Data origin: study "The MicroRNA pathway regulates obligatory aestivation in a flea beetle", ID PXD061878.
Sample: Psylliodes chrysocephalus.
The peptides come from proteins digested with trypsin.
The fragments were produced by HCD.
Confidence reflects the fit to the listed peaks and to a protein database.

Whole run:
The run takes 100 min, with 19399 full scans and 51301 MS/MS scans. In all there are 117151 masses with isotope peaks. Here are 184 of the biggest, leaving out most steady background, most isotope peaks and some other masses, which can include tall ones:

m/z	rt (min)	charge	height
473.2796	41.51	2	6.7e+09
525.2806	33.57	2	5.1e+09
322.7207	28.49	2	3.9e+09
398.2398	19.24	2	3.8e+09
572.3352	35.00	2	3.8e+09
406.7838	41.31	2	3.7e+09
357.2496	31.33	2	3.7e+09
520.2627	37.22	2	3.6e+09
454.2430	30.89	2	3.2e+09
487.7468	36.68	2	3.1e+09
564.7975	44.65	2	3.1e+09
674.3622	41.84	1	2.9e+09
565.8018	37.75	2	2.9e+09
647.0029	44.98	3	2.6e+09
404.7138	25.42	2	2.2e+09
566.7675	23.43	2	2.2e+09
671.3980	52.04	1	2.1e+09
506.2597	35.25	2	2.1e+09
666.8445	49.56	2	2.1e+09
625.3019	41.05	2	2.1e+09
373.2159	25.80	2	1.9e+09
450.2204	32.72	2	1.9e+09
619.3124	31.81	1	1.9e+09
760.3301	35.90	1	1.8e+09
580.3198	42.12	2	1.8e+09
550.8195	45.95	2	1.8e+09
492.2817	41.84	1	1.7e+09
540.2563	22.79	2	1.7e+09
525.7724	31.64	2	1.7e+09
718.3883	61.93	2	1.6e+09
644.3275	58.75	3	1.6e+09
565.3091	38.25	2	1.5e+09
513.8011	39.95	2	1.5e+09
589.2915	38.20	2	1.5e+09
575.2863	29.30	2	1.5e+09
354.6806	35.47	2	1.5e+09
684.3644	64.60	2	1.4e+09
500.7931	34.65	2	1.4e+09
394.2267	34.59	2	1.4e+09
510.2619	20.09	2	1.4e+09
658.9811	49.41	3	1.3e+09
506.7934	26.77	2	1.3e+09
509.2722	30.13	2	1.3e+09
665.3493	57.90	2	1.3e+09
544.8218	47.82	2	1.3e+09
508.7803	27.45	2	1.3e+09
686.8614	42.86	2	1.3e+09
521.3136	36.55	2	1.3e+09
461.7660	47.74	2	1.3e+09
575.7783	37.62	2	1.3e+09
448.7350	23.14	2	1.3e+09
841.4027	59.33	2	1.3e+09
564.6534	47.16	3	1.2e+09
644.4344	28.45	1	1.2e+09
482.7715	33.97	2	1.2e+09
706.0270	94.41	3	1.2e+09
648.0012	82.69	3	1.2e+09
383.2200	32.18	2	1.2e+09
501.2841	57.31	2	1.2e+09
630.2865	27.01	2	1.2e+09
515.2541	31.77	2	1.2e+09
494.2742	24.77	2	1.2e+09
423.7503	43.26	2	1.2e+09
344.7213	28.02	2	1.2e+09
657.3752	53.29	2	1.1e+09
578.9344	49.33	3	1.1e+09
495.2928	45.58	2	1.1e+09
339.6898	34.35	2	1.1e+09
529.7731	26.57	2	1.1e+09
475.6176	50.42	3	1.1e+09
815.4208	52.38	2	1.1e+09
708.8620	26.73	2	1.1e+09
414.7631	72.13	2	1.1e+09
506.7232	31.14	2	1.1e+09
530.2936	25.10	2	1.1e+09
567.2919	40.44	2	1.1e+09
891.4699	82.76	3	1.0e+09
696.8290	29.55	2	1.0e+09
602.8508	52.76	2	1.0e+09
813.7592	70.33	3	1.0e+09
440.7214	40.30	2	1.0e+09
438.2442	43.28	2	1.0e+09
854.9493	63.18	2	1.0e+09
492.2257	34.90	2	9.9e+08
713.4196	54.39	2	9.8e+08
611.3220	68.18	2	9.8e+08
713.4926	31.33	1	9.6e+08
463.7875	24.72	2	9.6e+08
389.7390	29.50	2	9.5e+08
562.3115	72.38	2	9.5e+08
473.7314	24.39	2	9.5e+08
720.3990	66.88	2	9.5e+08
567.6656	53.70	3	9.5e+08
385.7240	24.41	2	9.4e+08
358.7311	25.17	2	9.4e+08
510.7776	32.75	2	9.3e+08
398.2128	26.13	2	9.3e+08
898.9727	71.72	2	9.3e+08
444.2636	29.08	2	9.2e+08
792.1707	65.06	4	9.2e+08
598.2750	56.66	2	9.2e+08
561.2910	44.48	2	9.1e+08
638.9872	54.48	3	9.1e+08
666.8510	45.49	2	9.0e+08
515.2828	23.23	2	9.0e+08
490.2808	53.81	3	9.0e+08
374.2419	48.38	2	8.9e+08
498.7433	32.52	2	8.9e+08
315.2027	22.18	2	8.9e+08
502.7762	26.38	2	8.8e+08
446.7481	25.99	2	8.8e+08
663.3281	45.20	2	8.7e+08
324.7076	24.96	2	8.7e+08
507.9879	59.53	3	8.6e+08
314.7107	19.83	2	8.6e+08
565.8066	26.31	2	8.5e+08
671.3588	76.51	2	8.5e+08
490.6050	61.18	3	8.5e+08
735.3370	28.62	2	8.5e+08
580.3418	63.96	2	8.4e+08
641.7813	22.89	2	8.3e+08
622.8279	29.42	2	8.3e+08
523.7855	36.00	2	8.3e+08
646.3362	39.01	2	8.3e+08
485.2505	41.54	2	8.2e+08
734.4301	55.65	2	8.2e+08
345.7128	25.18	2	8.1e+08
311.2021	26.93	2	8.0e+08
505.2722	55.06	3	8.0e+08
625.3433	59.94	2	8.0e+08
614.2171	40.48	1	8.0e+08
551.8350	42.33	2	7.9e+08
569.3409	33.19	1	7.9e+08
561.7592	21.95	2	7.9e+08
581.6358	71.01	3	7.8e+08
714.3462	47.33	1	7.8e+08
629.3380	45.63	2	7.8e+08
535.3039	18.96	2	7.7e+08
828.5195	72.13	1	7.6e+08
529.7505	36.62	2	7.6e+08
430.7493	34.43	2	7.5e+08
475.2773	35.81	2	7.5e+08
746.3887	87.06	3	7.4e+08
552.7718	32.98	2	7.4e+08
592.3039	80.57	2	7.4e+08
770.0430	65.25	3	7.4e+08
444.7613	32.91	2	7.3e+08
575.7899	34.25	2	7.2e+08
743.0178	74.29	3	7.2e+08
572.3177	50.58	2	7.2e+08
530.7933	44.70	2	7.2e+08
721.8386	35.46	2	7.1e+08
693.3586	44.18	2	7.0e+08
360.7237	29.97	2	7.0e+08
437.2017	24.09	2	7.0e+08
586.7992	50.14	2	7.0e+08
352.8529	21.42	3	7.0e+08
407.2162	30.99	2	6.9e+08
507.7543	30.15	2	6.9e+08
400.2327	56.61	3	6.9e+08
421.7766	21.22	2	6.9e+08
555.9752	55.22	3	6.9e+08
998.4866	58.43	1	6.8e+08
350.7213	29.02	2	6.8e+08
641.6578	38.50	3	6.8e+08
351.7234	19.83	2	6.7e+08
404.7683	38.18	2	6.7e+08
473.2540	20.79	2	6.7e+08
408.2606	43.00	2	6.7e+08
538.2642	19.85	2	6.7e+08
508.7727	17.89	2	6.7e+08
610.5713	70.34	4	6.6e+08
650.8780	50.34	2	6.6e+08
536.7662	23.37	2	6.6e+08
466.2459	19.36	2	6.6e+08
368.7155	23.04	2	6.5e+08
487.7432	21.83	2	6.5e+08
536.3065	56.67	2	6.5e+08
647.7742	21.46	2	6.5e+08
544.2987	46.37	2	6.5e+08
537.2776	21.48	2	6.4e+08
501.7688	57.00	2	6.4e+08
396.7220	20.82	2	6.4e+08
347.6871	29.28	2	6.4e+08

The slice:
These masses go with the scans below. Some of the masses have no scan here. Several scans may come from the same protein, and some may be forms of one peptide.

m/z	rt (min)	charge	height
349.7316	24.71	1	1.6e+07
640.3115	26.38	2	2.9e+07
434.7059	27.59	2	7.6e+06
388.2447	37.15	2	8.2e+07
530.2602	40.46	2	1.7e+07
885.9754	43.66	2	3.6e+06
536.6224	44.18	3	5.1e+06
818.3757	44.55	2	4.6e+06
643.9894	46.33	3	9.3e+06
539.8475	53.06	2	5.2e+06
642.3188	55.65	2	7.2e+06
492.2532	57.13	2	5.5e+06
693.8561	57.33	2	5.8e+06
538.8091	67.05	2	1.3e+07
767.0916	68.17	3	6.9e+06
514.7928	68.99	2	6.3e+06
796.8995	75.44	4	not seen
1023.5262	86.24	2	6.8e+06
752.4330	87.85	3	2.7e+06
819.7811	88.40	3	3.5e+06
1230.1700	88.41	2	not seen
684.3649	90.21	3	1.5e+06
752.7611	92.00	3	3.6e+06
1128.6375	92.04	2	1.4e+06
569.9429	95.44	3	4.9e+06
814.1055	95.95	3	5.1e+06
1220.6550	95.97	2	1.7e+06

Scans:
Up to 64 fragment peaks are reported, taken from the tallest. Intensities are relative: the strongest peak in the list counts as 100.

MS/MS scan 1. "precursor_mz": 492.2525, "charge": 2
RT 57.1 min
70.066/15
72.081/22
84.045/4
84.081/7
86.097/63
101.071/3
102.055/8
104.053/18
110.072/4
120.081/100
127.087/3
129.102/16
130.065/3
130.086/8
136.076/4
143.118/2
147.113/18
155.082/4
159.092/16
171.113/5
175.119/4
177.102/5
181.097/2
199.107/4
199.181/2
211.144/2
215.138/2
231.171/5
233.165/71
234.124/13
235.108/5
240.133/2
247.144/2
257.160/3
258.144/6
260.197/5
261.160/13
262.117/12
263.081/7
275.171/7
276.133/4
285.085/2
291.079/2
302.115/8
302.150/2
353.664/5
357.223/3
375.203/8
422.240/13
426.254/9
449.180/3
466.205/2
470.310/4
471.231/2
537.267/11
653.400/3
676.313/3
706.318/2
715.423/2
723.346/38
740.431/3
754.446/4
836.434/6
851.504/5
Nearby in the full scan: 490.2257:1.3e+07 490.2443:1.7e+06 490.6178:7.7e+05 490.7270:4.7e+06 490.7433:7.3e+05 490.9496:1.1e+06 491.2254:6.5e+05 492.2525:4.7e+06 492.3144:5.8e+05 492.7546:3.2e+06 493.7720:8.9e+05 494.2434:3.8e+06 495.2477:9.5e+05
Assigned peaks:
147.113  y1 +K
275.171  y2 +Q
422.240  y3 +F
537.267  y4 +D
723.346  y5 +W
836.434  y6 +L
261.160  b2 +FL
129.102  y1-H2O
130.086  y1-NH3
257.160  y2-H2O
258.144  y2-NH3
706.318  y5-NH3
353.664  y5-NH3++
233.165  a2
276.133  internal FQ
302.115  internal WD
449.180  internal WDF
84.045  Imm-Q-NH3
84.081  Imm-K-NH3
86.097  Imm-L/I
101.071  Imm-Q
120.081  Imm-F
159.092  Imm-W
Suggested sequence: FLWDFQK
Probability correct: 0.99

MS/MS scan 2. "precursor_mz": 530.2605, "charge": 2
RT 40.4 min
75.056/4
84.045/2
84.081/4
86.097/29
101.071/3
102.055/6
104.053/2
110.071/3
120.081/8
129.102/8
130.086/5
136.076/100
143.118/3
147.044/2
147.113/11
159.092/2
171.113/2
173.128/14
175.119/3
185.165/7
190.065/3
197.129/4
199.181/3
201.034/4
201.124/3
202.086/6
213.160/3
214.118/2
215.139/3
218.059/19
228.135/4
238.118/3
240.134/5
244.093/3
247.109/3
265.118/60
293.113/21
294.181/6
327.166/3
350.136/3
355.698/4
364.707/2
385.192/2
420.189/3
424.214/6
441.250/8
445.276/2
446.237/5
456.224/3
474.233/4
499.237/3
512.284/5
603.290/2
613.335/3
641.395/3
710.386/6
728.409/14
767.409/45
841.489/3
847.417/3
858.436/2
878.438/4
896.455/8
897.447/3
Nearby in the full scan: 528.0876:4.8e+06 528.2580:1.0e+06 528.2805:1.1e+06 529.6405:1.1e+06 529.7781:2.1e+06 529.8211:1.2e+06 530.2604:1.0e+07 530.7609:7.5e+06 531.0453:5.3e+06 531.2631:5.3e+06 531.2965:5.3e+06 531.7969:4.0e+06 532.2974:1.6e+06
Assigned peaks:
147.113  y1 +K
294.181  y2 +F
441.250  y3 +F
512.284  y4 +A
613.335  y5 +T
710.386  y6 +P
355.698  y6++
767.409  y7 +G
896.455  y8 +E
293.113  b2 +YE
350.136  b3 +G
129.102  y1-H2O
130.086  y1-NH3
878.438  y8-H2O
265.118  a2
327.166  internal GPTA
84.045  Imm-E-H2O
84.081  Imm-K-NH3
102.055  Imm-E
120.081  Imm-F
136.076  Imm-Y
Suggested sequence: YEGPTAFFK
Probability correct: 0.99

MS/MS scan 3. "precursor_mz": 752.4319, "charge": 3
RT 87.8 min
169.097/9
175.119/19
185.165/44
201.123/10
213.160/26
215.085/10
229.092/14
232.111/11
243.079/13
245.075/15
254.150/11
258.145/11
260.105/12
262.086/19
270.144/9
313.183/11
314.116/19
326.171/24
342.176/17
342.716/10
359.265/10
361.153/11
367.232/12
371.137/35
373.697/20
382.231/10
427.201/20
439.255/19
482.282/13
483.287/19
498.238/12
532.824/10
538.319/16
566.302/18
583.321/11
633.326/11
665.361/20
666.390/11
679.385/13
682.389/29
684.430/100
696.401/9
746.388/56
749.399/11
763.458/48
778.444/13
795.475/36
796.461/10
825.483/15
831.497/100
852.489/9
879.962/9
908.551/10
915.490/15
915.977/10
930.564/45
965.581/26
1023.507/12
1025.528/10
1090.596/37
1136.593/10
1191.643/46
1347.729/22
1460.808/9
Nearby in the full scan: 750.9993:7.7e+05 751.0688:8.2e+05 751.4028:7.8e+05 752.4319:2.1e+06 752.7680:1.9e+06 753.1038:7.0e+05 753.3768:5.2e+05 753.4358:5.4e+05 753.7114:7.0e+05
Assigned peaks:
359.265  y3 +LVK
684.430  y6 +PLD
342.716  y6++
831.497  y7 +F
930.564  y8 +V
1090.596  y9 +C[Carbamidomethyl]
1191.643  y10 +T
1347.729  y12 +GV
1460.808  y13 +I
213.160  b2 +IV
682.389  b8
795.475  b9 +I
908.551  b10 +I
965.581  b11 +G
665.361  b8-NH3
778.444  b9-NH3
185.165  a2
201.123  internal VT
229.092  internal NGG
232.111  internal C[Carbamidomethyl]V-CO
258.145  internal GVT
260.105  internal C[Carbamidomethyl]V
262.086  internal TC[Carbamidomethyl]
326.171  internal PLD
342.176  internal NGGI
361.153  internal VTC[Carbamidomethyl]
439.255  internal PLDL
Suggested sequence: IVNGGIAGIIGVTC[Carbamidomethyl]VFPLDLVK
Probability correct: 0.99

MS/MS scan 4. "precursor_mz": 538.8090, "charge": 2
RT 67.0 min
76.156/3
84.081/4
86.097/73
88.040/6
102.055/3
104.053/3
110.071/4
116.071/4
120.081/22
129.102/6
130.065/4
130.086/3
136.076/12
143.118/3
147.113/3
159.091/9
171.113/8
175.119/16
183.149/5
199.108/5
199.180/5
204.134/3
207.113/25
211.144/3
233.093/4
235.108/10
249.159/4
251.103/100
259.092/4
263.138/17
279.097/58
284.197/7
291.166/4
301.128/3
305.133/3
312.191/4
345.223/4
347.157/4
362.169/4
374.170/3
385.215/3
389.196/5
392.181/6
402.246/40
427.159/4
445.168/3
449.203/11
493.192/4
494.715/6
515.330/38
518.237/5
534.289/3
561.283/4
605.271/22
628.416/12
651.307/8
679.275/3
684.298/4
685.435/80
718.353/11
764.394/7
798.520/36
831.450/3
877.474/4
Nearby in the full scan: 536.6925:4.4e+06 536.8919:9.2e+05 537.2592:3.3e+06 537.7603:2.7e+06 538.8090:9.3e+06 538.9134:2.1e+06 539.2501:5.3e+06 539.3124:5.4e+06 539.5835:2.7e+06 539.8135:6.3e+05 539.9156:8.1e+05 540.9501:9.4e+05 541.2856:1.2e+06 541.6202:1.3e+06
Assigned peaks:
175.119  y1 +R
345.223  y3 +AV
402.246  y4 +G
515.330  y5 +L
628.416  y6 +L
685.435  y7 +G
798.520  y8 +L
279.097  b2 +DY
392.181  b3 +L
449.203  b4 +G
385.215  y4-NH3
374.170  b3-H2O
88.040  a1
251.103  a2
143.118  internal LG-CO
171.113  internal LG
284.197  internal LGL
86.097  Imm-L/I
136.076  Imm-Y
Suggested sequence: DYLGLLGAVR
Probability correct: 0.99

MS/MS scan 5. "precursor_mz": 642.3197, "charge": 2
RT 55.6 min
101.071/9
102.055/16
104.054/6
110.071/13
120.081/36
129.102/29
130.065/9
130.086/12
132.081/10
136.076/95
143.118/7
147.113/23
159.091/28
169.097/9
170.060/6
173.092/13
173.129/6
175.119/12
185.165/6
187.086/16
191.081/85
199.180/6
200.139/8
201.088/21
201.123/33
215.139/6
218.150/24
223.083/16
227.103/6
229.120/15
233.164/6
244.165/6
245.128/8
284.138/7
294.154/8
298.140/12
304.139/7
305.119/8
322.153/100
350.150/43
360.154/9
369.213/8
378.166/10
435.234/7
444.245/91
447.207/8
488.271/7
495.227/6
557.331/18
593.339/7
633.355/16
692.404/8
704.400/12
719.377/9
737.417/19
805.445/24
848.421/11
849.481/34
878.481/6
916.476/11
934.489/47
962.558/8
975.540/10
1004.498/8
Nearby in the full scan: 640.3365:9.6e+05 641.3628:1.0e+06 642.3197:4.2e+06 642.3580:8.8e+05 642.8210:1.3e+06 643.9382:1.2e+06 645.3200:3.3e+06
Assigned peaks:
147.113  y1 +K
218.150  y2 +A
444.245  y4 +PE
557.331  y5 +L
704.400  y6 +F
805.445  y7 +T
934.489  y8 +E
350.150  b2 +YW
129.102  y1-H2O
130.086  y1-NH3
200.139  y2-H2O
201.123  y2-NH3
916.476  y8-H2O
322.153  a2
173.092  internal EA-CO
201.088  internal EA
227.103  internal PE
298.140  internal PEA
360.154  internal ETF-H2O
378.166  internal ETF
102.055  Imm-E
120.081  Imm-F
136.076  Imm-Y
159.091  Imm-W
Suggested sequence: YWETFLPEAK
Probability correct: 0.99

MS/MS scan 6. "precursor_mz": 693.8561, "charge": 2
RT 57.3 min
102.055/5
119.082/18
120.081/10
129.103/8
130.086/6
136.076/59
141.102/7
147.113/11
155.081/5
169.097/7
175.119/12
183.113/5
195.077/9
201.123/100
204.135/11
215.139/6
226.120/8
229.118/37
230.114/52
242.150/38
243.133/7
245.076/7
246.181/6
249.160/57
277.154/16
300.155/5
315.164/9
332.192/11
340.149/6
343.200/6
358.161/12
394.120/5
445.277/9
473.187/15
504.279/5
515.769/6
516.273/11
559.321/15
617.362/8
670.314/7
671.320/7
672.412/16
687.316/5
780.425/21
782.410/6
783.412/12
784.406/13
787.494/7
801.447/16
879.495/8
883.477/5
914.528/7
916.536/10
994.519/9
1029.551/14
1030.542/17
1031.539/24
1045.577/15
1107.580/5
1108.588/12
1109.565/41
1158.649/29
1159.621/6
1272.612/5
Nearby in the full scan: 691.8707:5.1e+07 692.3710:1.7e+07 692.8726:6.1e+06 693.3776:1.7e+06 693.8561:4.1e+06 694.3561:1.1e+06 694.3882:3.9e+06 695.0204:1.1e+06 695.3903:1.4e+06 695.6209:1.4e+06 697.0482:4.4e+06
Assigned peaks:
175.119  y1 +R
504.279  y4 +ELS
617.362  y5 +L
780.425  y6 +Y
879.495  y7 +V
994.519  y8 +D
1272.612  y10 +YD
277.154  b2 +LY
249.160  a2
102.055  Imm-E
136.076  Imm-Y
Suggested sequence: LYDDVYLELSR with an M+1 precursor
Probability correct: 0.98

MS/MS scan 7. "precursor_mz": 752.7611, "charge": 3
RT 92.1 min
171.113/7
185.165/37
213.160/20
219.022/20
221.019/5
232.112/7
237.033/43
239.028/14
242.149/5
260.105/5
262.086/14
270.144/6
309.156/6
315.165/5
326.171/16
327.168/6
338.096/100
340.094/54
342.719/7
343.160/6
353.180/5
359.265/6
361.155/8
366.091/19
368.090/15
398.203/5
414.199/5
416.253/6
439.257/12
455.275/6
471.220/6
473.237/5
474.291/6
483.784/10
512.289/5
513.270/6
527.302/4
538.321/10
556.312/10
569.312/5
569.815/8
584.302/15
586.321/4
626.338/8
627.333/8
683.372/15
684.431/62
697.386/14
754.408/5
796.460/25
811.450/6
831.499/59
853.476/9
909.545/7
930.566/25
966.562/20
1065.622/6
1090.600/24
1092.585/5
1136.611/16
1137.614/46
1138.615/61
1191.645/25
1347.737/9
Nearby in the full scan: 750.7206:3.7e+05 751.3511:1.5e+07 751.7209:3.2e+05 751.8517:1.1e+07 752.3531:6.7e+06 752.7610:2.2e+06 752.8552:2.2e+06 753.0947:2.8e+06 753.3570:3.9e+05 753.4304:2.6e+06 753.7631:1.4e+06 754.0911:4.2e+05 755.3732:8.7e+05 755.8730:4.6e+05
Compared with scan 3, the neutral mass is about 0.99 Da heavier. Recurring here: scan 3's y3, y6, y6++, y7, y8, y9, y10 and y12. Shifted by that mass: scan 3's b8 to 683.372, b9 to 796.460, b10 to 909.545, b11 to 966.562.
Assigned peaks:
359.265  y3 +LVK
474.291  y4 +D
684.431  y6 +PL
342.719  y6++
831.499  y7 +F
416.253  y7++
930.566  y8 +V
1090.600  y9 +C[Carbamidomethyl]
1191.645  y10 +T
1347.737  y12 +GV
213.160  b2 +IV
683.372  b8
796.460  b9 +I
909.545  b10 +I
966.562  b11 +G
1065.622  b12 +V
185.165  a2
242.149  internal GIA
326.171  internal PLD
343.160  internal N[Deamidated]GGI
361.155  internal VTC[Carbamidomethyl]
439.257  internal PLDL
473.237  internal FPLD
538.321  internal PLDLV
Suggested sequence: IVN[Deamidated]GGIAGIIGVTC[Carbamidomethyl]VFPLDLVK
Probability correct: 0.90

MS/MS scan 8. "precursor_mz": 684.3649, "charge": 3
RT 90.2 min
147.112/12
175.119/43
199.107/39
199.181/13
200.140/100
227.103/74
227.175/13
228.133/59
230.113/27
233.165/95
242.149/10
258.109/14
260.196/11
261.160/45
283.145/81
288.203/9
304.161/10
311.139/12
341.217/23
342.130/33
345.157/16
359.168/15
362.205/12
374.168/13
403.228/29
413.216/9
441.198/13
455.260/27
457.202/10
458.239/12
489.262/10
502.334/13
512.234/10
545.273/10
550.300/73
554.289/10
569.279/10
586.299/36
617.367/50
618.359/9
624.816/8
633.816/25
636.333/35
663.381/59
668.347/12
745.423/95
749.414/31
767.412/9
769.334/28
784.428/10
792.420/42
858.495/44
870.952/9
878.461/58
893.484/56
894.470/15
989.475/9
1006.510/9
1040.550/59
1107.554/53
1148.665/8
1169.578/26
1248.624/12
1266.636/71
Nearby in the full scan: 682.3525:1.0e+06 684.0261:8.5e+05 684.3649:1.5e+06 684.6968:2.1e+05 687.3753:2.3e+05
Assigned peaks:
175.119  y1 +R
304.161  y2 +E
403.228  y3 +V
550.300  y4 +F
663.381  y5 +L
792.420  y6 +E
893.484  y7 +T
1040.550  y8 +F
1169.578  y9 +E
1266.636  y10 +P
633.816  y10++
228.133  b2 +NI
341.217  b3 +L
455.260  b4 +N
586.299  b5 +M
784.428  b7 +VV
1248.624  y10-H2O
624.816  y10-H2O++
569.279  b5-NH3
668.347  b6-NH3
767.412  b7-NH3
200.140  a2
199.107  internal PE-CO
199.181  internal IL-CO
227.103  internal PE
227.175  internal IL
233.165  internal LF-CO
261.160  internal LF
345.157  internal NMV
374.168  internal PEF
458.239  internal LNMV
Suggested sequence: NILNMVVPEFTELFVER with an M+1 precursor
Probability correct: 0.99

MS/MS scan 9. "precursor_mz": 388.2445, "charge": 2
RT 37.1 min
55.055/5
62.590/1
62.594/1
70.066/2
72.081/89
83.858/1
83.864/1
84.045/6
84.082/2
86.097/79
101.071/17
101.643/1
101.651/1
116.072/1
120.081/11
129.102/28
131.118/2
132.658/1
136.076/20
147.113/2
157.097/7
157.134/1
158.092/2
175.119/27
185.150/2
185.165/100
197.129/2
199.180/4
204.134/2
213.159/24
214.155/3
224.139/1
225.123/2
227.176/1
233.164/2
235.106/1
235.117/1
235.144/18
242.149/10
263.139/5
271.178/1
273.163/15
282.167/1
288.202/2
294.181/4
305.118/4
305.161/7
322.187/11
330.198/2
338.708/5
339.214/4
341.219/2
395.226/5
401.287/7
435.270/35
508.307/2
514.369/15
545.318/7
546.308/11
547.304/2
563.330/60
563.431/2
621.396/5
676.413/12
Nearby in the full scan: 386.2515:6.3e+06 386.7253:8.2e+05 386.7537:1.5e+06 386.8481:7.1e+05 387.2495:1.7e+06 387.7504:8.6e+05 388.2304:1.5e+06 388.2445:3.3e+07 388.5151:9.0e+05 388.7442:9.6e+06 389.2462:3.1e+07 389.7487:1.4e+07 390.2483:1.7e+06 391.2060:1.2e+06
Assigned peaks:
175.119  y1 +R
322.187  y2 +F
563.330  y5 +ALG
282.167  y5++
676.413  y6 +L
338.708  y6++
213.159  b2 +VL
158.092  y1-NH3
305.161  y2-NH3
330.198  y6-NH3++
185.165  a2
242.149  internal ALG
72.081  Imm-V
86.097  Imm-L/I
120.081  Imm-F
Suggested sequence: VLALGFR
Probability correct: 0.25
Runners-up: VLAGLFR (confidence 0.05); something unlisted (confidence 0.70)
Two adjacent residues could be the other way round.

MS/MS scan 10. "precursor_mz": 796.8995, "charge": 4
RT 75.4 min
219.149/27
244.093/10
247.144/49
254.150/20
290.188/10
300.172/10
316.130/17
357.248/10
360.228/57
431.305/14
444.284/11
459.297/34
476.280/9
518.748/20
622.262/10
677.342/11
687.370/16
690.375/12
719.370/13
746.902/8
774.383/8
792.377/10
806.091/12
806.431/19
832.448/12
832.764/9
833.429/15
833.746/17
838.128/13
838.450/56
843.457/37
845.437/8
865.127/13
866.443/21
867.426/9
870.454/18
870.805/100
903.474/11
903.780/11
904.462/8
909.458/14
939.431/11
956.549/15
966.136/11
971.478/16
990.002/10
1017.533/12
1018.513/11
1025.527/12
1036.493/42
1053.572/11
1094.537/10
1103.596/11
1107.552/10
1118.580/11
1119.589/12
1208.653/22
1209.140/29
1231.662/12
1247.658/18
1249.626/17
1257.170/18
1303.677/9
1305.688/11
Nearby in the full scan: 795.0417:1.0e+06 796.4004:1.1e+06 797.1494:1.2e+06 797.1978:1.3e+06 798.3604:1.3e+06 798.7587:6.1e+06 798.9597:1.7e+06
Assigned peaks:
357.248  y3 +PIK
444.284  y4 +S
687.370  y6 +NE
843.457  y8 +GV
956.549  y9 +L
1103.596  y10 +F
1247.658  y12 +GS
806.431  y16++
990.002  y19++ +HET
1025.527  y20++ +A
1249.626  y24++
833.429  y24+++
866.443  y25+++ +V
909.458  y26+++ +E
971.478  b9
254.150  b3-H2O
838.450  b8-H2O
Suggested sequence: ASLWEVGLDYAHETGHGIGSFLGVNESPIK with an M+1 precursor
Probability correct: 0.90

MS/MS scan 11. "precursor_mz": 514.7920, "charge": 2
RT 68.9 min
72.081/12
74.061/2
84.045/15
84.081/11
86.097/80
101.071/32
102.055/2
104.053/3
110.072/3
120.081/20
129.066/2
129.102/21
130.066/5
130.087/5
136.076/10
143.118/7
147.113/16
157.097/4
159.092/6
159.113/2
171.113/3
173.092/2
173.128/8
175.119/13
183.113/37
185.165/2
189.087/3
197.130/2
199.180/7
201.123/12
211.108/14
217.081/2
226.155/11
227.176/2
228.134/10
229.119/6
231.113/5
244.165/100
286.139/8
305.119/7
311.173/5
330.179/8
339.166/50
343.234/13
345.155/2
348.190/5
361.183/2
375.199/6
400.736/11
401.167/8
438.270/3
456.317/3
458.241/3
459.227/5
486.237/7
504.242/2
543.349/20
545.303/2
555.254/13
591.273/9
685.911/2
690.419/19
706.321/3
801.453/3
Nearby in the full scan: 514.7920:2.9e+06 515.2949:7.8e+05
Assigned peaks:
147.113  y1 +K
244.165  y2 +P
343.234  y3 +V
456.317  y4 +L
543.349  y5 +S
690.419  y6 +F
211.108  b2 +[Gln->pyro-Glu]-QV
339.166  b3 +Q
486.237  b4 +F
129.102  y1-H2O
130.087  y1-NH3
226.155  y2-H2O
801.453  y7-NH3
400.736  y7-H2O++
555.254  b5-H2O
84.045  a1
183.113  a2
311.173  a3
458.241  a4
173.128  internal SL-CO
197.130  internal VP
201.123  internal SL
228.134  internal VQ
330.179  internal FSL-H2O
348.190  internal FSL
72.081  Imm-V
84.081  Imm-K-NH3
86.097  Imm-L/I
101.071  Imm-Q
120.081  Imm-F
Suggested sequence: [Gln->pyro-Glu]-QVQFSLVPK
Probability correct: 0.99

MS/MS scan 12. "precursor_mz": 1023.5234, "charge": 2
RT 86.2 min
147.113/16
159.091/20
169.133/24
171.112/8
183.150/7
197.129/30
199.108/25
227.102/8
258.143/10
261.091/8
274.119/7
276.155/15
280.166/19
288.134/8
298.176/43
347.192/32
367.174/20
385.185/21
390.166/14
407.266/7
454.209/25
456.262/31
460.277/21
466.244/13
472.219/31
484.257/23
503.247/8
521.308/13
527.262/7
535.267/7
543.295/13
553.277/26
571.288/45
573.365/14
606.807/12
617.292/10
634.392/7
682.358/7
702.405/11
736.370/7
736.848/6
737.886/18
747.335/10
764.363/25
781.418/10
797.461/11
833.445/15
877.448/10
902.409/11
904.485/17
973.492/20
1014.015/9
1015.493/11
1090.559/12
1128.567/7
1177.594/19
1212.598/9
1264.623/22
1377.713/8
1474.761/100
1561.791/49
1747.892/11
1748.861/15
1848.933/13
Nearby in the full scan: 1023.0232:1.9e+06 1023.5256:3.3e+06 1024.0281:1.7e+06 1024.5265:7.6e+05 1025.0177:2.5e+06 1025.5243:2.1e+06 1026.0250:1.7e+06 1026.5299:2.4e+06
Assigned peaks:
147.113  y1 +K
276.155  y2 +E
347.192  y3 +A
460.277  y4 +L
573.365  y5 +L
702.405  y6 +E
833.445  y7 +M
904.485  y8 +A
1090.559  y9 +W
1177.594  y10 +S
1264.623  y11 +S
1377.713  y12 +L
1474.761  y13 +P
737.886  y13++
1561.791  y14 +S
1848.933  y16 +TW
973.492  y17++ +P
197.129  b2 +VP
298.176  b3 +T
484.257  b4 +W
571.288  b5 +S
781.418  b7 +PL
1212.598  b11
258.143  y2-H2O
280.166  b3-H2O
466.244  b4-H2O
553.277  b5-H2O
169.133  a2
456.262  a4
543.295  a5
1014.015  p-H2O++
171.112  internal PT-CO
199.108  internal PT
261.091  internal ME
274.119  internal WS
288.134  internal TW
367.174  internal PTW-H2O
385.185  internal PTW
472.219  internal PTWS
682.358  internal PTWSPL
159.091  Imm-W
Suggested sequence: VPTWSPLSSWAMELLAEK with an M+1 precursor
Probability correct: 0.99

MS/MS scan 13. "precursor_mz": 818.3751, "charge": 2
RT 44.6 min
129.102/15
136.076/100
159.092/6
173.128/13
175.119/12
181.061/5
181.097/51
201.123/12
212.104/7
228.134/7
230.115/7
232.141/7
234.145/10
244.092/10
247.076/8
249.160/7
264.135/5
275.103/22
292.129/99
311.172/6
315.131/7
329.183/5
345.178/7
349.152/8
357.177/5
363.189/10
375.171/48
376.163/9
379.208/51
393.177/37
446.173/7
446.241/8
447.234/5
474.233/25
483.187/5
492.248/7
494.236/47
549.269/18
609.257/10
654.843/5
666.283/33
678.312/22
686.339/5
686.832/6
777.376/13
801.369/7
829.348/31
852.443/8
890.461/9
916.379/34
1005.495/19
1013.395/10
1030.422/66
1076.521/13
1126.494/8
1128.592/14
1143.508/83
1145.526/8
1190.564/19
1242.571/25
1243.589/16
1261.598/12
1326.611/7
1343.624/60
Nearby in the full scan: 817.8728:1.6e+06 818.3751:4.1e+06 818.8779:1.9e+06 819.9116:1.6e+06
Assigned peaks:
234.145  y2 +SK
363.189  y3 +E
549.269  y4 +W
678.312  y5 +E
777.376  y6 +V
890.461  y7 +L
1005.495  y8 +D
1076.521  y9 +A
1190.564  y10 +N
1261.598  y11 +A
247.076  b2 +MD
446.173  b4 +QA
129.102  y1-H2O
345.178  y3-H2O
494.236  y8-H2O++
1243.589  y11-H2O
686.339  y12-H2O++
686.832  y12-NH3++
159.092  Imm-W
Suggested sequence: MDQANADLVEWESK
Probability correct: 0.90

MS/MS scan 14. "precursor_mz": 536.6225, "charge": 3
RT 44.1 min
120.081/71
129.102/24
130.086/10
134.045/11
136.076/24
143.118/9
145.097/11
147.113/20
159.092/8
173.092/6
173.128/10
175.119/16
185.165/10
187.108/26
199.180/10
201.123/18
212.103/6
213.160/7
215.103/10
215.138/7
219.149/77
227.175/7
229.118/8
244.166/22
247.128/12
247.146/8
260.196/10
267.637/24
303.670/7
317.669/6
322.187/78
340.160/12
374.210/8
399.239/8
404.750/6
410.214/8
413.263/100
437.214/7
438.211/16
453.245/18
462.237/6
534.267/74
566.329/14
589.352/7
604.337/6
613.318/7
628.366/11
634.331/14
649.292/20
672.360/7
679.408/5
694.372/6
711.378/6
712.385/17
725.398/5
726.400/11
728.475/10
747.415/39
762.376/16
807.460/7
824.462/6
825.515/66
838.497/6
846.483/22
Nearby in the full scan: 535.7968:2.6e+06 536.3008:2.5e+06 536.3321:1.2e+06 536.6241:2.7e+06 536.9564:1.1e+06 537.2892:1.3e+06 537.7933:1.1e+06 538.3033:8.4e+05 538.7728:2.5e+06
Assigned peaks:
175.119  y1 +R
322.187  y2 +F
437.214  y3 +D
534.267  y4 +P
267.637  y4++
649.292  y5 +D
762.376  y6 +L
173.092  b2 +TA
438.211  b4 +QH
634.331  b6 +PV
317.669  b6++
747.415  b7 +L
374.210  b7++
846.483  b8 +V
145.097  a2
410.214  a4
120.081  Imm-F
Suggested sequence: TAQHPVLVLDPDFR
Probability correct: 0.99

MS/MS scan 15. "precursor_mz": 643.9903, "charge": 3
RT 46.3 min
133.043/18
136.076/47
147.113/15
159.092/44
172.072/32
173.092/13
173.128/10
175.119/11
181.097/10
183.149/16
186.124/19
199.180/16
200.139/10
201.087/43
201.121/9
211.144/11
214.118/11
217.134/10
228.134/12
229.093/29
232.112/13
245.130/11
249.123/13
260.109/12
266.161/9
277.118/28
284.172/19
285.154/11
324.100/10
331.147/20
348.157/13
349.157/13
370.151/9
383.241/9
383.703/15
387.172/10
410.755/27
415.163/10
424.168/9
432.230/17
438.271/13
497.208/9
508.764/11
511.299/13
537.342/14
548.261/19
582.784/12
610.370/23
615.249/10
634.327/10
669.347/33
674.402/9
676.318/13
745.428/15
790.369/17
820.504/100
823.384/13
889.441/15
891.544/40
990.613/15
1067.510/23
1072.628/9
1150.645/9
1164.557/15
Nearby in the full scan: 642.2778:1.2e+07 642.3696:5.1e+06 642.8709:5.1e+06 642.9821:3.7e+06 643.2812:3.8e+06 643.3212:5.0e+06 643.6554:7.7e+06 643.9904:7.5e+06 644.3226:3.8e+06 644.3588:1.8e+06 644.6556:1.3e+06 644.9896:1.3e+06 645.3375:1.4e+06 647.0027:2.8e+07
Assigned peaks:
175.119  y1 +R
548.261  y5
676.318  y6 +Q
823.384  y7 +F
1067.510  y9 +PF
1164.557  y10 +P
582.784  y10++
669.347  b7
383.703  b8++ +P
432.230  b9++ +P
Suggested sequence: GRPFPGGPPPFFQGGMQR
Probability correct: 0.90

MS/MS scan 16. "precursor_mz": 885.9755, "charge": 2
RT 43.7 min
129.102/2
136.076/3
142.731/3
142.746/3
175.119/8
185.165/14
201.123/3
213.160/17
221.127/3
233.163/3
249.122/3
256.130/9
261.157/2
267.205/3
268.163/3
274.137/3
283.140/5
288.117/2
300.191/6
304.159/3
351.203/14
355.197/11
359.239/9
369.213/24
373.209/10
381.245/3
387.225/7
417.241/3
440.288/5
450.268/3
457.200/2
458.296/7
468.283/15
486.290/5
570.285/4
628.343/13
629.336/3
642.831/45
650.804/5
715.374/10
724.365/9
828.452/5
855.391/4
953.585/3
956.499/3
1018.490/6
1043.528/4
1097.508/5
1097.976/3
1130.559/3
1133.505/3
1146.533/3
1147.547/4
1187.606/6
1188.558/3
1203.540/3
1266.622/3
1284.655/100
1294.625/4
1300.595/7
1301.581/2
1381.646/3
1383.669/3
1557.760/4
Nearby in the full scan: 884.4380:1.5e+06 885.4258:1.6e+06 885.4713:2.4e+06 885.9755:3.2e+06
Assigned peaks:
175.119  y1 +R
359.239  y3 +AL
628.343  y6 +PGD
715.374  y7 +S
828.452  y8 +L
956.499  y9 +Q
1043.528  y10 +S
1130.559  y11 +S
1187.606  y12 +G
1284.655  y13 +P
642.831  y13++
1557.760  y16 +SSV
213.160  b2 +VI
300.191  b3 +S
387.225  b4 +S
486.290  b5 +V
1266.622  y13-H2O
369.213  b4-H2O
468.283  b5-H2O
185.165  a2
458.296  a5
201.123  internal IS
256.130  internal SSV-H2O
274.137  internal SSV
355.197  internal LSPG
570.285  internal PGSSQL
Suggested sequence: VISSVPGSSQLSPGDALR with an M+1 precursor
Probability correct: 0.99

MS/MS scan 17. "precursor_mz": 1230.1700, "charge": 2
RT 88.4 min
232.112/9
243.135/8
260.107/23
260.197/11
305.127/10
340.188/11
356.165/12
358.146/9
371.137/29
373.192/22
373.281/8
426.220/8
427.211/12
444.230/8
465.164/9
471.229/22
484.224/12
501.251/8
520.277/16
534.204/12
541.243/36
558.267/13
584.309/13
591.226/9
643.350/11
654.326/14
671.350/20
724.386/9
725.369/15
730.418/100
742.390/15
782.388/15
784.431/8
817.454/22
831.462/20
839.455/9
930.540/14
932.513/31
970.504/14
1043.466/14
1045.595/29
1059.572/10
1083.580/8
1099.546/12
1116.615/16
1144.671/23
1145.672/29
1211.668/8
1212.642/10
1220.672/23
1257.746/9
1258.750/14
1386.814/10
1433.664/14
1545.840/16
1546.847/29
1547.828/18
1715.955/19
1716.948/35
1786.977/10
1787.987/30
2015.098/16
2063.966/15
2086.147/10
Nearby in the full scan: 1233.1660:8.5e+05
Assigned peaks:
260.197  y2 +LK
373.281  y3 +L
730.418  y6 +PME
831.462  y7 +T
932.513  y8 +T
1045.595  y9 +I
1144.671  y10 +V
1257.746  y11 +I
1545.840  y13 +C[Carbamidomethyl]Q
1715.955  y15 +GL
1786.977  y16 +A
260.107  b2 +QM
373.192  b3 +L
444.230  b4 +A
501.251  b5 +G
558.267  b6 +G
671.350  b7 +L
742.390  b8 +A
356.165  b3-NH3
426.220  b4-H2O
484.224  b5-NH3
541.243  b6-NH3
654.326  b7-NH3
724.386  b8-H2O
725.369  b8-NH3
782.388  b9-NH3
232.112  a2
1220.672  p-NH3++
243.135  internal EL
358.146  internal PME
471.229  internal PMEL
584.309  internal PMELL
1145.672  y10 13C
1258.750  y11 13C
1546.847  y13 13C
1716.948  y15 13C
1787.987  y16 13C
Suggested sequence: QMLAGGLAGLC[Carbamidomethyl]QIVITTPMELLK with an M+2 precursor
Probability correct: 0.95
Runners-up: QMLAGGLAGLC[Carbamidomethyl]Q[Deamidated]IVITTPMELLK with an M+1 precursor (confidence 0.05)
Either deamidation, or the instrument picked a heavier isotope.

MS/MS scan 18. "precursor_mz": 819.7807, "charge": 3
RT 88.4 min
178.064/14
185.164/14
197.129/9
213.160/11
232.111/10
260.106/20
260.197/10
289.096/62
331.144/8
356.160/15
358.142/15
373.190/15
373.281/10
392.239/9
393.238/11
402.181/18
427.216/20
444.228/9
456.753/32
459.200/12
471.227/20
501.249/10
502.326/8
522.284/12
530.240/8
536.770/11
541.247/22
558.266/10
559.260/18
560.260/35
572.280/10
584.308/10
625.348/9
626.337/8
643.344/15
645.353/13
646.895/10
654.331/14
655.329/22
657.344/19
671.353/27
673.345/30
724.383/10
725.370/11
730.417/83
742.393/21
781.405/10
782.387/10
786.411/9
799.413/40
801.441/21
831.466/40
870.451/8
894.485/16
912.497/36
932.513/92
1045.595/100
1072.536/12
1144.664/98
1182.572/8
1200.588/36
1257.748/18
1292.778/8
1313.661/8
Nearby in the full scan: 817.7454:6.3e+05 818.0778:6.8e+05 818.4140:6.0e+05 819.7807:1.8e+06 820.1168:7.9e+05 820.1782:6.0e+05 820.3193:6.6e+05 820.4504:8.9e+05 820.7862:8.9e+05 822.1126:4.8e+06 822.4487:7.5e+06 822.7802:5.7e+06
Assigned peaks:
260.197  y2 +LK
373.281  y3 +L
502.326  y4 +E
730.417  y6 +PM
831.466  y7 +T
932.513  y8 +T
1045.595  y9 +I
1144.664  y10 +V
1257.748  y11 +I
260.106  b2 +QM
373.190  b3 +L
444.228  b4 +A
501.249  b5 +G
558.266  b6 +G
671.353  b7 +L
742.393  b8 +A
799.413  b9 +G
912.497  b10 +L
1072.536  b11 +C[Carbamidomethyl]
1200.588  b12 +Q
1313.661  b13 +I
356.160  b3-NH3
541.247  b6-NH3
654.331  b7-NH3
724.383  b8-H2O
725.370  b8-NH3
781.405  b9-H2O
782.387  b9-NH3
894.485  b10-H2O
1182.572  b12-H2O
232.111  a2
185.164  internal IV-CO
213.160  internal IV
289.096  internal C[Carbamidomethyl]Q
331.144  internal GLC[Carbamidomethyl]
358.142  internal PME
402.181  internal LC[Carbamidomethyl]Q
459.200  internal GLC[Carbamidomethyl]Q
471.227  internal PMEL
584.308  internal PMELL
Suggested sequence: QMLAGGLAGLC[Carbamidomethyl]QIVITTPMELLK
Probability correct: 0.99

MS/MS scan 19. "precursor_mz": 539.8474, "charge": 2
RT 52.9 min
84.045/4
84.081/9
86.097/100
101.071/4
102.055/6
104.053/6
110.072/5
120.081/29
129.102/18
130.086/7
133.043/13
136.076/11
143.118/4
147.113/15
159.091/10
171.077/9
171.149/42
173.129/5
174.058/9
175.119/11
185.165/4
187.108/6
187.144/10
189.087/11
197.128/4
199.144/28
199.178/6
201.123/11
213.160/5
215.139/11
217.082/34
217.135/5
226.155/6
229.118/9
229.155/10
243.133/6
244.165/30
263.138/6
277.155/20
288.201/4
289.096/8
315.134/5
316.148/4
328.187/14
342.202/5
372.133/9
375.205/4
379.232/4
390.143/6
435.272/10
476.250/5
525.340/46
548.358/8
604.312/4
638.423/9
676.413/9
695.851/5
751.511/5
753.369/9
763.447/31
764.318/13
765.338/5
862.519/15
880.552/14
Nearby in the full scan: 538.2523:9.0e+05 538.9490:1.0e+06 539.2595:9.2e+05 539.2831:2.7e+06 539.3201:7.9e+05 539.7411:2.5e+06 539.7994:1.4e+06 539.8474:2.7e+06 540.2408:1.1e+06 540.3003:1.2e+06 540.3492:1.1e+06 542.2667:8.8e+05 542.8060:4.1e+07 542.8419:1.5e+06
Assigned peaks:
147.113  y1 +K
525.340  y5
638.423  y6 +L
751.511  y7 +L
880.552  y8 +E
199.144  b2 +VV
328.187  b3 +E
129.102  y1-H2O
130.086  y1-NH3
171.149  a2
342.202  internal VEL
379.232  internal LPPA
84.045  Imm-E-H2O
84.081  Imm-K-NH3
86.097  Imm-L/I
102.055  Imm-E
Suggested sequence: VVELLPPALK
Probability correct: 0.99
Probably co-isolated: TDVSQLFLR (2+, m/z 539.80): y1 175.119, b2 217.082, y2 288.201, b3 316.148, y3 435.272, y4 548.358, y5 676.413, y6 763.447, y7 862.519

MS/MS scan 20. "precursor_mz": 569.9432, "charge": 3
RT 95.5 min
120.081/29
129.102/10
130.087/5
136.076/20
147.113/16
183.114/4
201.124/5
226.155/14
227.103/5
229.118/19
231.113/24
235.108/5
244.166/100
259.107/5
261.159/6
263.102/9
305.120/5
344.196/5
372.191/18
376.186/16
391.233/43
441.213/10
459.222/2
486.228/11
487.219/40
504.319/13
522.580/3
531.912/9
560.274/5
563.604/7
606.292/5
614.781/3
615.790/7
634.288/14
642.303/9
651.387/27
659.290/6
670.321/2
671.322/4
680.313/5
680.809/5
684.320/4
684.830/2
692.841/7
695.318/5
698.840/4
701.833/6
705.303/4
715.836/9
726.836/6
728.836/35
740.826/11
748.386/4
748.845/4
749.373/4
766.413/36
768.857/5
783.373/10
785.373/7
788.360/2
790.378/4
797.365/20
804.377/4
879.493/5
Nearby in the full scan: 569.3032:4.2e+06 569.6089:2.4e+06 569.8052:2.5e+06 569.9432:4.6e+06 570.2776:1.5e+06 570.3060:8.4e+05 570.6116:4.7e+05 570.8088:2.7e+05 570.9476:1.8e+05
Assigned peaks:
147.113  y1 +K
804.377  y15++
201.124  b2 +VT
459.222  b5 +SGN
560.274  b6 +T
129.102  y1-H2O
130.087  y1-NH3
344.196  y6-NH3++
183.114  b2-H2O
441.213  b5-H2O
563.604  p-H2O+++
Suggested sequence: VTSGNTN[Deamidated]APC[Carbamidomethyl]IMIAEK with an M+1 precursor
Probability correct: 0.25
Runners-up: something unlisted (confidence 0.75)

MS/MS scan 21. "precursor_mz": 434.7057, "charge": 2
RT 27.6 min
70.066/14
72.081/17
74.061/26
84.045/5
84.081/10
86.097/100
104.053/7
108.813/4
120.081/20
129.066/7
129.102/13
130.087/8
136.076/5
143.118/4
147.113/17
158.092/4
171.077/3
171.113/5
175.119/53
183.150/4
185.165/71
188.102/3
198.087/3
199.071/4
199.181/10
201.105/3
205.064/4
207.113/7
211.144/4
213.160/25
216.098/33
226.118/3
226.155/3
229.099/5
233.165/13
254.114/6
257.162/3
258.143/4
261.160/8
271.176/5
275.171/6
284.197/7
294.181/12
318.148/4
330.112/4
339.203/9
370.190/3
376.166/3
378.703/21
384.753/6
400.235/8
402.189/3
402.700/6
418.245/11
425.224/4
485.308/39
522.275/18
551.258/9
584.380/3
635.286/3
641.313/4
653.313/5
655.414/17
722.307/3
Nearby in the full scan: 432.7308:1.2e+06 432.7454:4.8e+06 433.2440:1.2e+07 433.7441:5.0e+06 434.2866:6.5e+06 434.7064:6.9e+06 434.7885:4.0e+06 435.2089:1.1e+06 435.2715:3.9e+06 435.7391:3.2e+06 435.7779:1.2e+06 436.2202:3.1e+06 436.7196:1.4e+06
Assigned peaks:
147.113  y1 +K
294.181  y2 +F
425.224  y3 +M
522.275  y4 +P
653.313  y5 +M
216.098  b2 +TN
722.307  b6
129.102  y1-H2O
130.087  y1-NH3
198.087  b2-H2O
199.071  b2-NH3
330.112  b3-NH3
74.061  a1
188.102  a2
376.166  internal PMF
70.066  Imm-P
84.081  Imm-K-NH3
104.053  Imm-M
120.081  Imm-F
Suggested sequence: TNMPMFK
Probability correct: 0.99
Probably co-isolated: IVAVPLQK (2+, m/z 434.29): b2 213.160, y2 275.171, b3 284.197, y4 485.308, y5 584.380, y6 655.414

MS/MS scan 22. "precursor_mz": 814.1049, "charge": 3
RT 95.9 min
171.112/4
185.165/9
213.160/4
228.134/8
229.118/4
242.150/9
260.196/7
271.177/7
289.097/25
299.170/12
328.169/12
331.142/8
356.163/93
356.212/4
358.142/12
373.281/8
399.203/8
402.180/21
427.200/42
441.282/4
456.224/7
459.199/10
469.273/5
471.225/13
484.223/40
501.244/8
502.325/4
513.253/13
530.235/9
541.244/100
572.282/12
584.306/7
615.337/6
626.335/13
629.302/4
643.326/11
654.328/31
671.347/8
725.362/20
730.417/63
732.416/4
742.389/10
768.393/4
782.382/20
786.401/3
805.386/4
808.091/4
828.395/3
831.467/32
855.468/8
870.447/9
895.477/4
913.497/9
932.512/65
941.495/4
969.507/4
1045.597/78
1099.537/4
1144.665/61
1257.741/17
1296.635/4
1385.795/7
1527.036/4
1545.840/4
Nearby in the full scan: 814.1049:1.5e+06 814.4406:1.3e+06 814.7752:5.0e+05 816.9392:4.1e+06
Compared with scan 18, the neutral mass is about 17.03 Da lighter. Recurring here: scan 18's y3, y4, y6, y7, y8, y9, y10 and y11. Moved by the same mass: scan 18's b3 to 356.163, b4 to 427.200, b5 to 484.223, b6 to 541.244, b7 to 654.328.
Assigned peaks:
260.196  y2 +LK
373.281  y3 +L
502.325  y4 +E
730.417  y6 +PM
831.467  y7 +T
932.512  y8 +T
1045.597  y9 +I
1144.665  y10 +V
1257.741  y11 +I
1385.795  y12 +Q
1545.840  y13 +C[Carbamidomethyl]
356.163  b3 +[Gln->pyro-Glu]-QML
427.200  b4 +A
484.223  b5 +G
541.244  b6 +G
654.328  b7 +L
725.362  b8 +A
782.382  b9 +G
895.477  b10 +L
1296.635  b13 +C[Carbamidomethyl]QI
328.169  a3
399.203  a4
626.335  a7
808.091  p-H2O+++
171.112  internal GL
185.165  internal IV-CO
213.160  internal IV
228.134  internal GGL
242.150  internal QI
289.097  internal C[Carbamidomethyl]Q
299.170  internal LAGG
331.142  internal GLC[Carbamidomethyl]
358.142  internal PME
402.180  internal LC[Carbamidomethyl]Q
459.199  internal GLC[Carbamidomethyl]Q
471.225  internal PMEL
Suggested sequence: [Gln->pyro-Glu]-QMLAGGLAGLC[Carbamidomethyl]QIVITTPMELLK
Probability correct: 0.99

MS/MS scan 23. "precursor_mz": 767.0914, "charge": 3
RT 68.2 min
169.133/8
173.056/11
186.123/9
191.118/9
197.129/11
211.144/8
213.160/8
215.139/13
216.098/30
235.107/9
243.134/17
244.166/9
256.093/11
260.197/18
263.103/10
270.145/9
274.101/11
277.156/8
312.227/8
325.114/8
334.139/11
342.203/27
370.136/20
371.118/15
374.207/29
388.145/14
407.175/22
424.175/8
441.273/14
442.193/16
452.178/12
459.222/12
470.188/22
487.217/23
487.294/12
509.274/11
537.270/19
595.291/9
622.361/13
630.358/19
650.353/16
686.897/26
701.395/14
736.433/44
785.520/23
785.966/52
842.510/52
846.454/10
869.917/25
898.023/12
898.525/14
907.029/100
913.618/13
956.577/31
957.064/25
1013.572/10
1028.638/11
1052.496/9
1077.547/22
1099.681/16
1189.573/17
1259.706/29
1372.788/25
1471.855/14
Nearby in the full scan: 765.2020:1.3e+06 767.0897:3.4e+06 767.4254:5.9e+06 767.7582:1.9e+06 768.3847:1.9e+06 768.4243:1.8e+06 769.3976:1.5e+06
Assigned peaks:
260.197  y2 +LK
785.520  y7
913.618  y8 +K
1028.638  y9 +D
1099.681  y10 +A
1259.706  y11 +C[Carbamidomethyl]
630.358  y11++
1372.788  y12 +L
686.897  y12++
1471.855  y13 +V
736.433  y13++
785.966  y14++ +V
842.510  y15++ +L
907.029  y16++ +E
956.577  y17++ +V
173.056  b2 +GD
274.101  b3 +T
388.145  b4 +N
487.217  b5 +V
898.023  y16-H2O++
898.525  y16-NH3++
256.093  b3-H2O
370.136  b4-H2O
371.118  b4-NH3
470.188  b5-NH3
459.222  a5
197.129  internal TL-H2O
213.160  internal LV
215.139  internal TL
216.098  internal TN
243.134  internal EL
312.227  internal LVV
342.203  internal VEL
441.273  internal VELV
Suggested sequence: GDTNVELVVLC[Carbamidomethyl]ADKPTLTLLK
Probability correct: 0.99

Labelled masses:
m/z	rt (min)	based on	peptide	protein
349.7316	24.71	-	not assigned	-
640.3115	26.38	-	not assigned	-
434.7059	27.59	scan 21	TNMPMFK	PX domain-containing protein (A0A9P0D2J9)
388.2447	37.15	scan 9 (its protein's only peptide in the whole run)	VLALGFR (only a guess)	Cation-transporting ATPase 13A1 (A0A9P0CSA9), if the peptide is right (rests on one peptide)
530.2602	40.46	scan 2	YEGPTAFFK	Mitochondrial glutamate carrier 2 (A0A9P0GGW2)
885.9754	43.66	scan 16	VISSVPGSSQLSPGDALR with an M+1 precursor	Zinc finger RNA-binding protein (A0A9P0CW81)
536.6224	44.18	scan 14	TAQHPVLVLDPDFR	PX domain-containing protein (A0A9P0D2J9)
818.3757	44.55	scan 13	MDQANADLVEWESK	PX domain-containing protein (A0A9P0D2J9)
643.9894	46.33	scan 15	GRPFPGGPPPFFQGGMQR	Zinc finger RNA-binding protein (A0A9P0CW81)
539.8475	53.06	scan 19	VVELLPPALK	Zinc finger RNA-binding protein (A0A9P0CW81)
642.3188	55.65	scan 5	YWETFLPEAK	PX domain-containing protein (A0A9P0D2J9)
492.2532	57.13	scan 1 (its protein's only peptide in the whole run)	FLWDFQK	Uncharacterized protein (A0A9P0GGY5) (rests on one peptide)
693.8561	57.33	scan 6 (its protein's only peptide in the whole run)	LYDDVYLELSR with an M+1 precursor	Cation-transporting ATPase 13A1 (A0A9P0CSA9) (rests on one peptide)
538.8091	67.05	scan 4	DYLGLLGAVR	PX domain-containing protein (A0A9P0D2J9)
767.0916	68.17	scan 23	GDTNVELVVLC[Carbamidomethyl]ADKPTLTLLK	Zinc finger RNA-binding protein (A0A9P0CW81)
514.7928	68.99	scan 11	[Gln->pyro-Glu]-QVQFSLVPK	Mitochondrial glutamate carrier 2 (A0A9P0GGW2)
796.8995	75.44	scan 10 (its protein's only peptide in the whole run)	ASLWEVGLDYAHETGHGIGSFLGVNESPIK with an M+1 precursor	Uncharacterized protein (A0A9P0G994) (rests on one peptide)
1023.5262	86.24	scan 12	VPTWSPLSSWAMELLAEK with an M+1 precursor	Zinc finger RNA-binding protein (A0A9P0CW81)
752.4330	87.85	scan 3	IVNGGIAGIIGVTC[Carbamidomethyl]VFPLDLVK	Mitochondrial glutamate carrier 2 (A0A9P0GGW2)
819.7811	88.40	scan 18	QMLAGGLAGLC[Carbamidomethyl]QIVITTPMELLK	Mitochondrial glutamate carrier 2 (A0A9P0GGW2)
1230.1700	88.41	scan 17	QMLAGGLAGLC[Carbamidomethyl]QIVITTPMELLK with an M+2 precursor	Mitochondrial glutamate carrier 2 (A0A9P0GGW2)
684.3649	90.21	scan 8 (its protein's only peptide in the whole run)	NILNMVVPEFTELFVER with an M+1 precursor	Cation-transporting ATPase 13A1 (A0A9P0CSA9) (rests on one peptide)
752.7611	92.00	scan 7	IVN[Deamidated]GGIAGIIGVTC[Carbamidomethyl]VFPLDLVK	Mitochondrial glutamate carrier 2 (A0A9P0GGW2)
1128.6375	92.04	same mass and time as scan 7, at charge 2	IVN[Deamidated]GGIAGIIGVTC[Carbamidomethyl]VFPLDLVK	Mitochondrial glutamate carrier 2 (A0A9P0GGW2)
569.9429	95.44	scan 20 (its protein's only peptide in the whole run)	VTSGNTN[Deamidated]APC[Carbamidomethyl]IMIAEK with an M+1 precursor (only a guess)	Glucose-methanol-choline oxidoreductase N-terminal domain-containing protein (A0A9P0D4A1), if the peptide is right (rests on one peptide)
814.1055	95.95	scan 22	[Gln->pyro-Glu]-QMLAGGLAGLC[Carbamidomethyl]QIVITTPMELLK	Mitochondrial glutamate carrier 2 (A0A9P0GGW2)
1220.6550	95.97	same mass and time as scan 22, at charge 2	[Gln->pyro-Glu]-QMLAGGLAGLC[Carbamidomethyl]QIVITTPMELLK	Mitochondrial glutamate carrier 2 (A0A9P0GGW2)

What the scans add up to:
- Scans 2, 3, 7, 11, 17, 18 and 22: 4 peptides of Mitochondrial glutamate carrier 2 (PSYICH_LOCUS8794, A0A9P0GGW2). These scans cover residues 5-35, 111-133 and 268-276 of its 310 residues.
- Scans 4, 5, 13, 14 and 21: 5 peptides of PX domain-containing protein (PSYICH_LOCUS13221, A0A9P0D2J9). These scans cover residues 111-117, 193-206, 343-352, 391-404 and 455-464 of its 467 residues.
- Scans 6 and 8: 2 peptides of Cation-transporting ATPase 13A1 (PSYICH_LOCUS5697, A0A9P0CSA9). These scans cover residues 178-194 and 622-632 of its 810 residues. Scan 9 may belong here too.
- Scans 12, 15, 16, 19 and 23: 5 peptides of Zinc finger RNA-binding protein (PSYICH_LOCUS7989, A0A9P0CW81). These scans cover residues 412-429, 534-554, 556-565 and 660-695 of its 801 residues.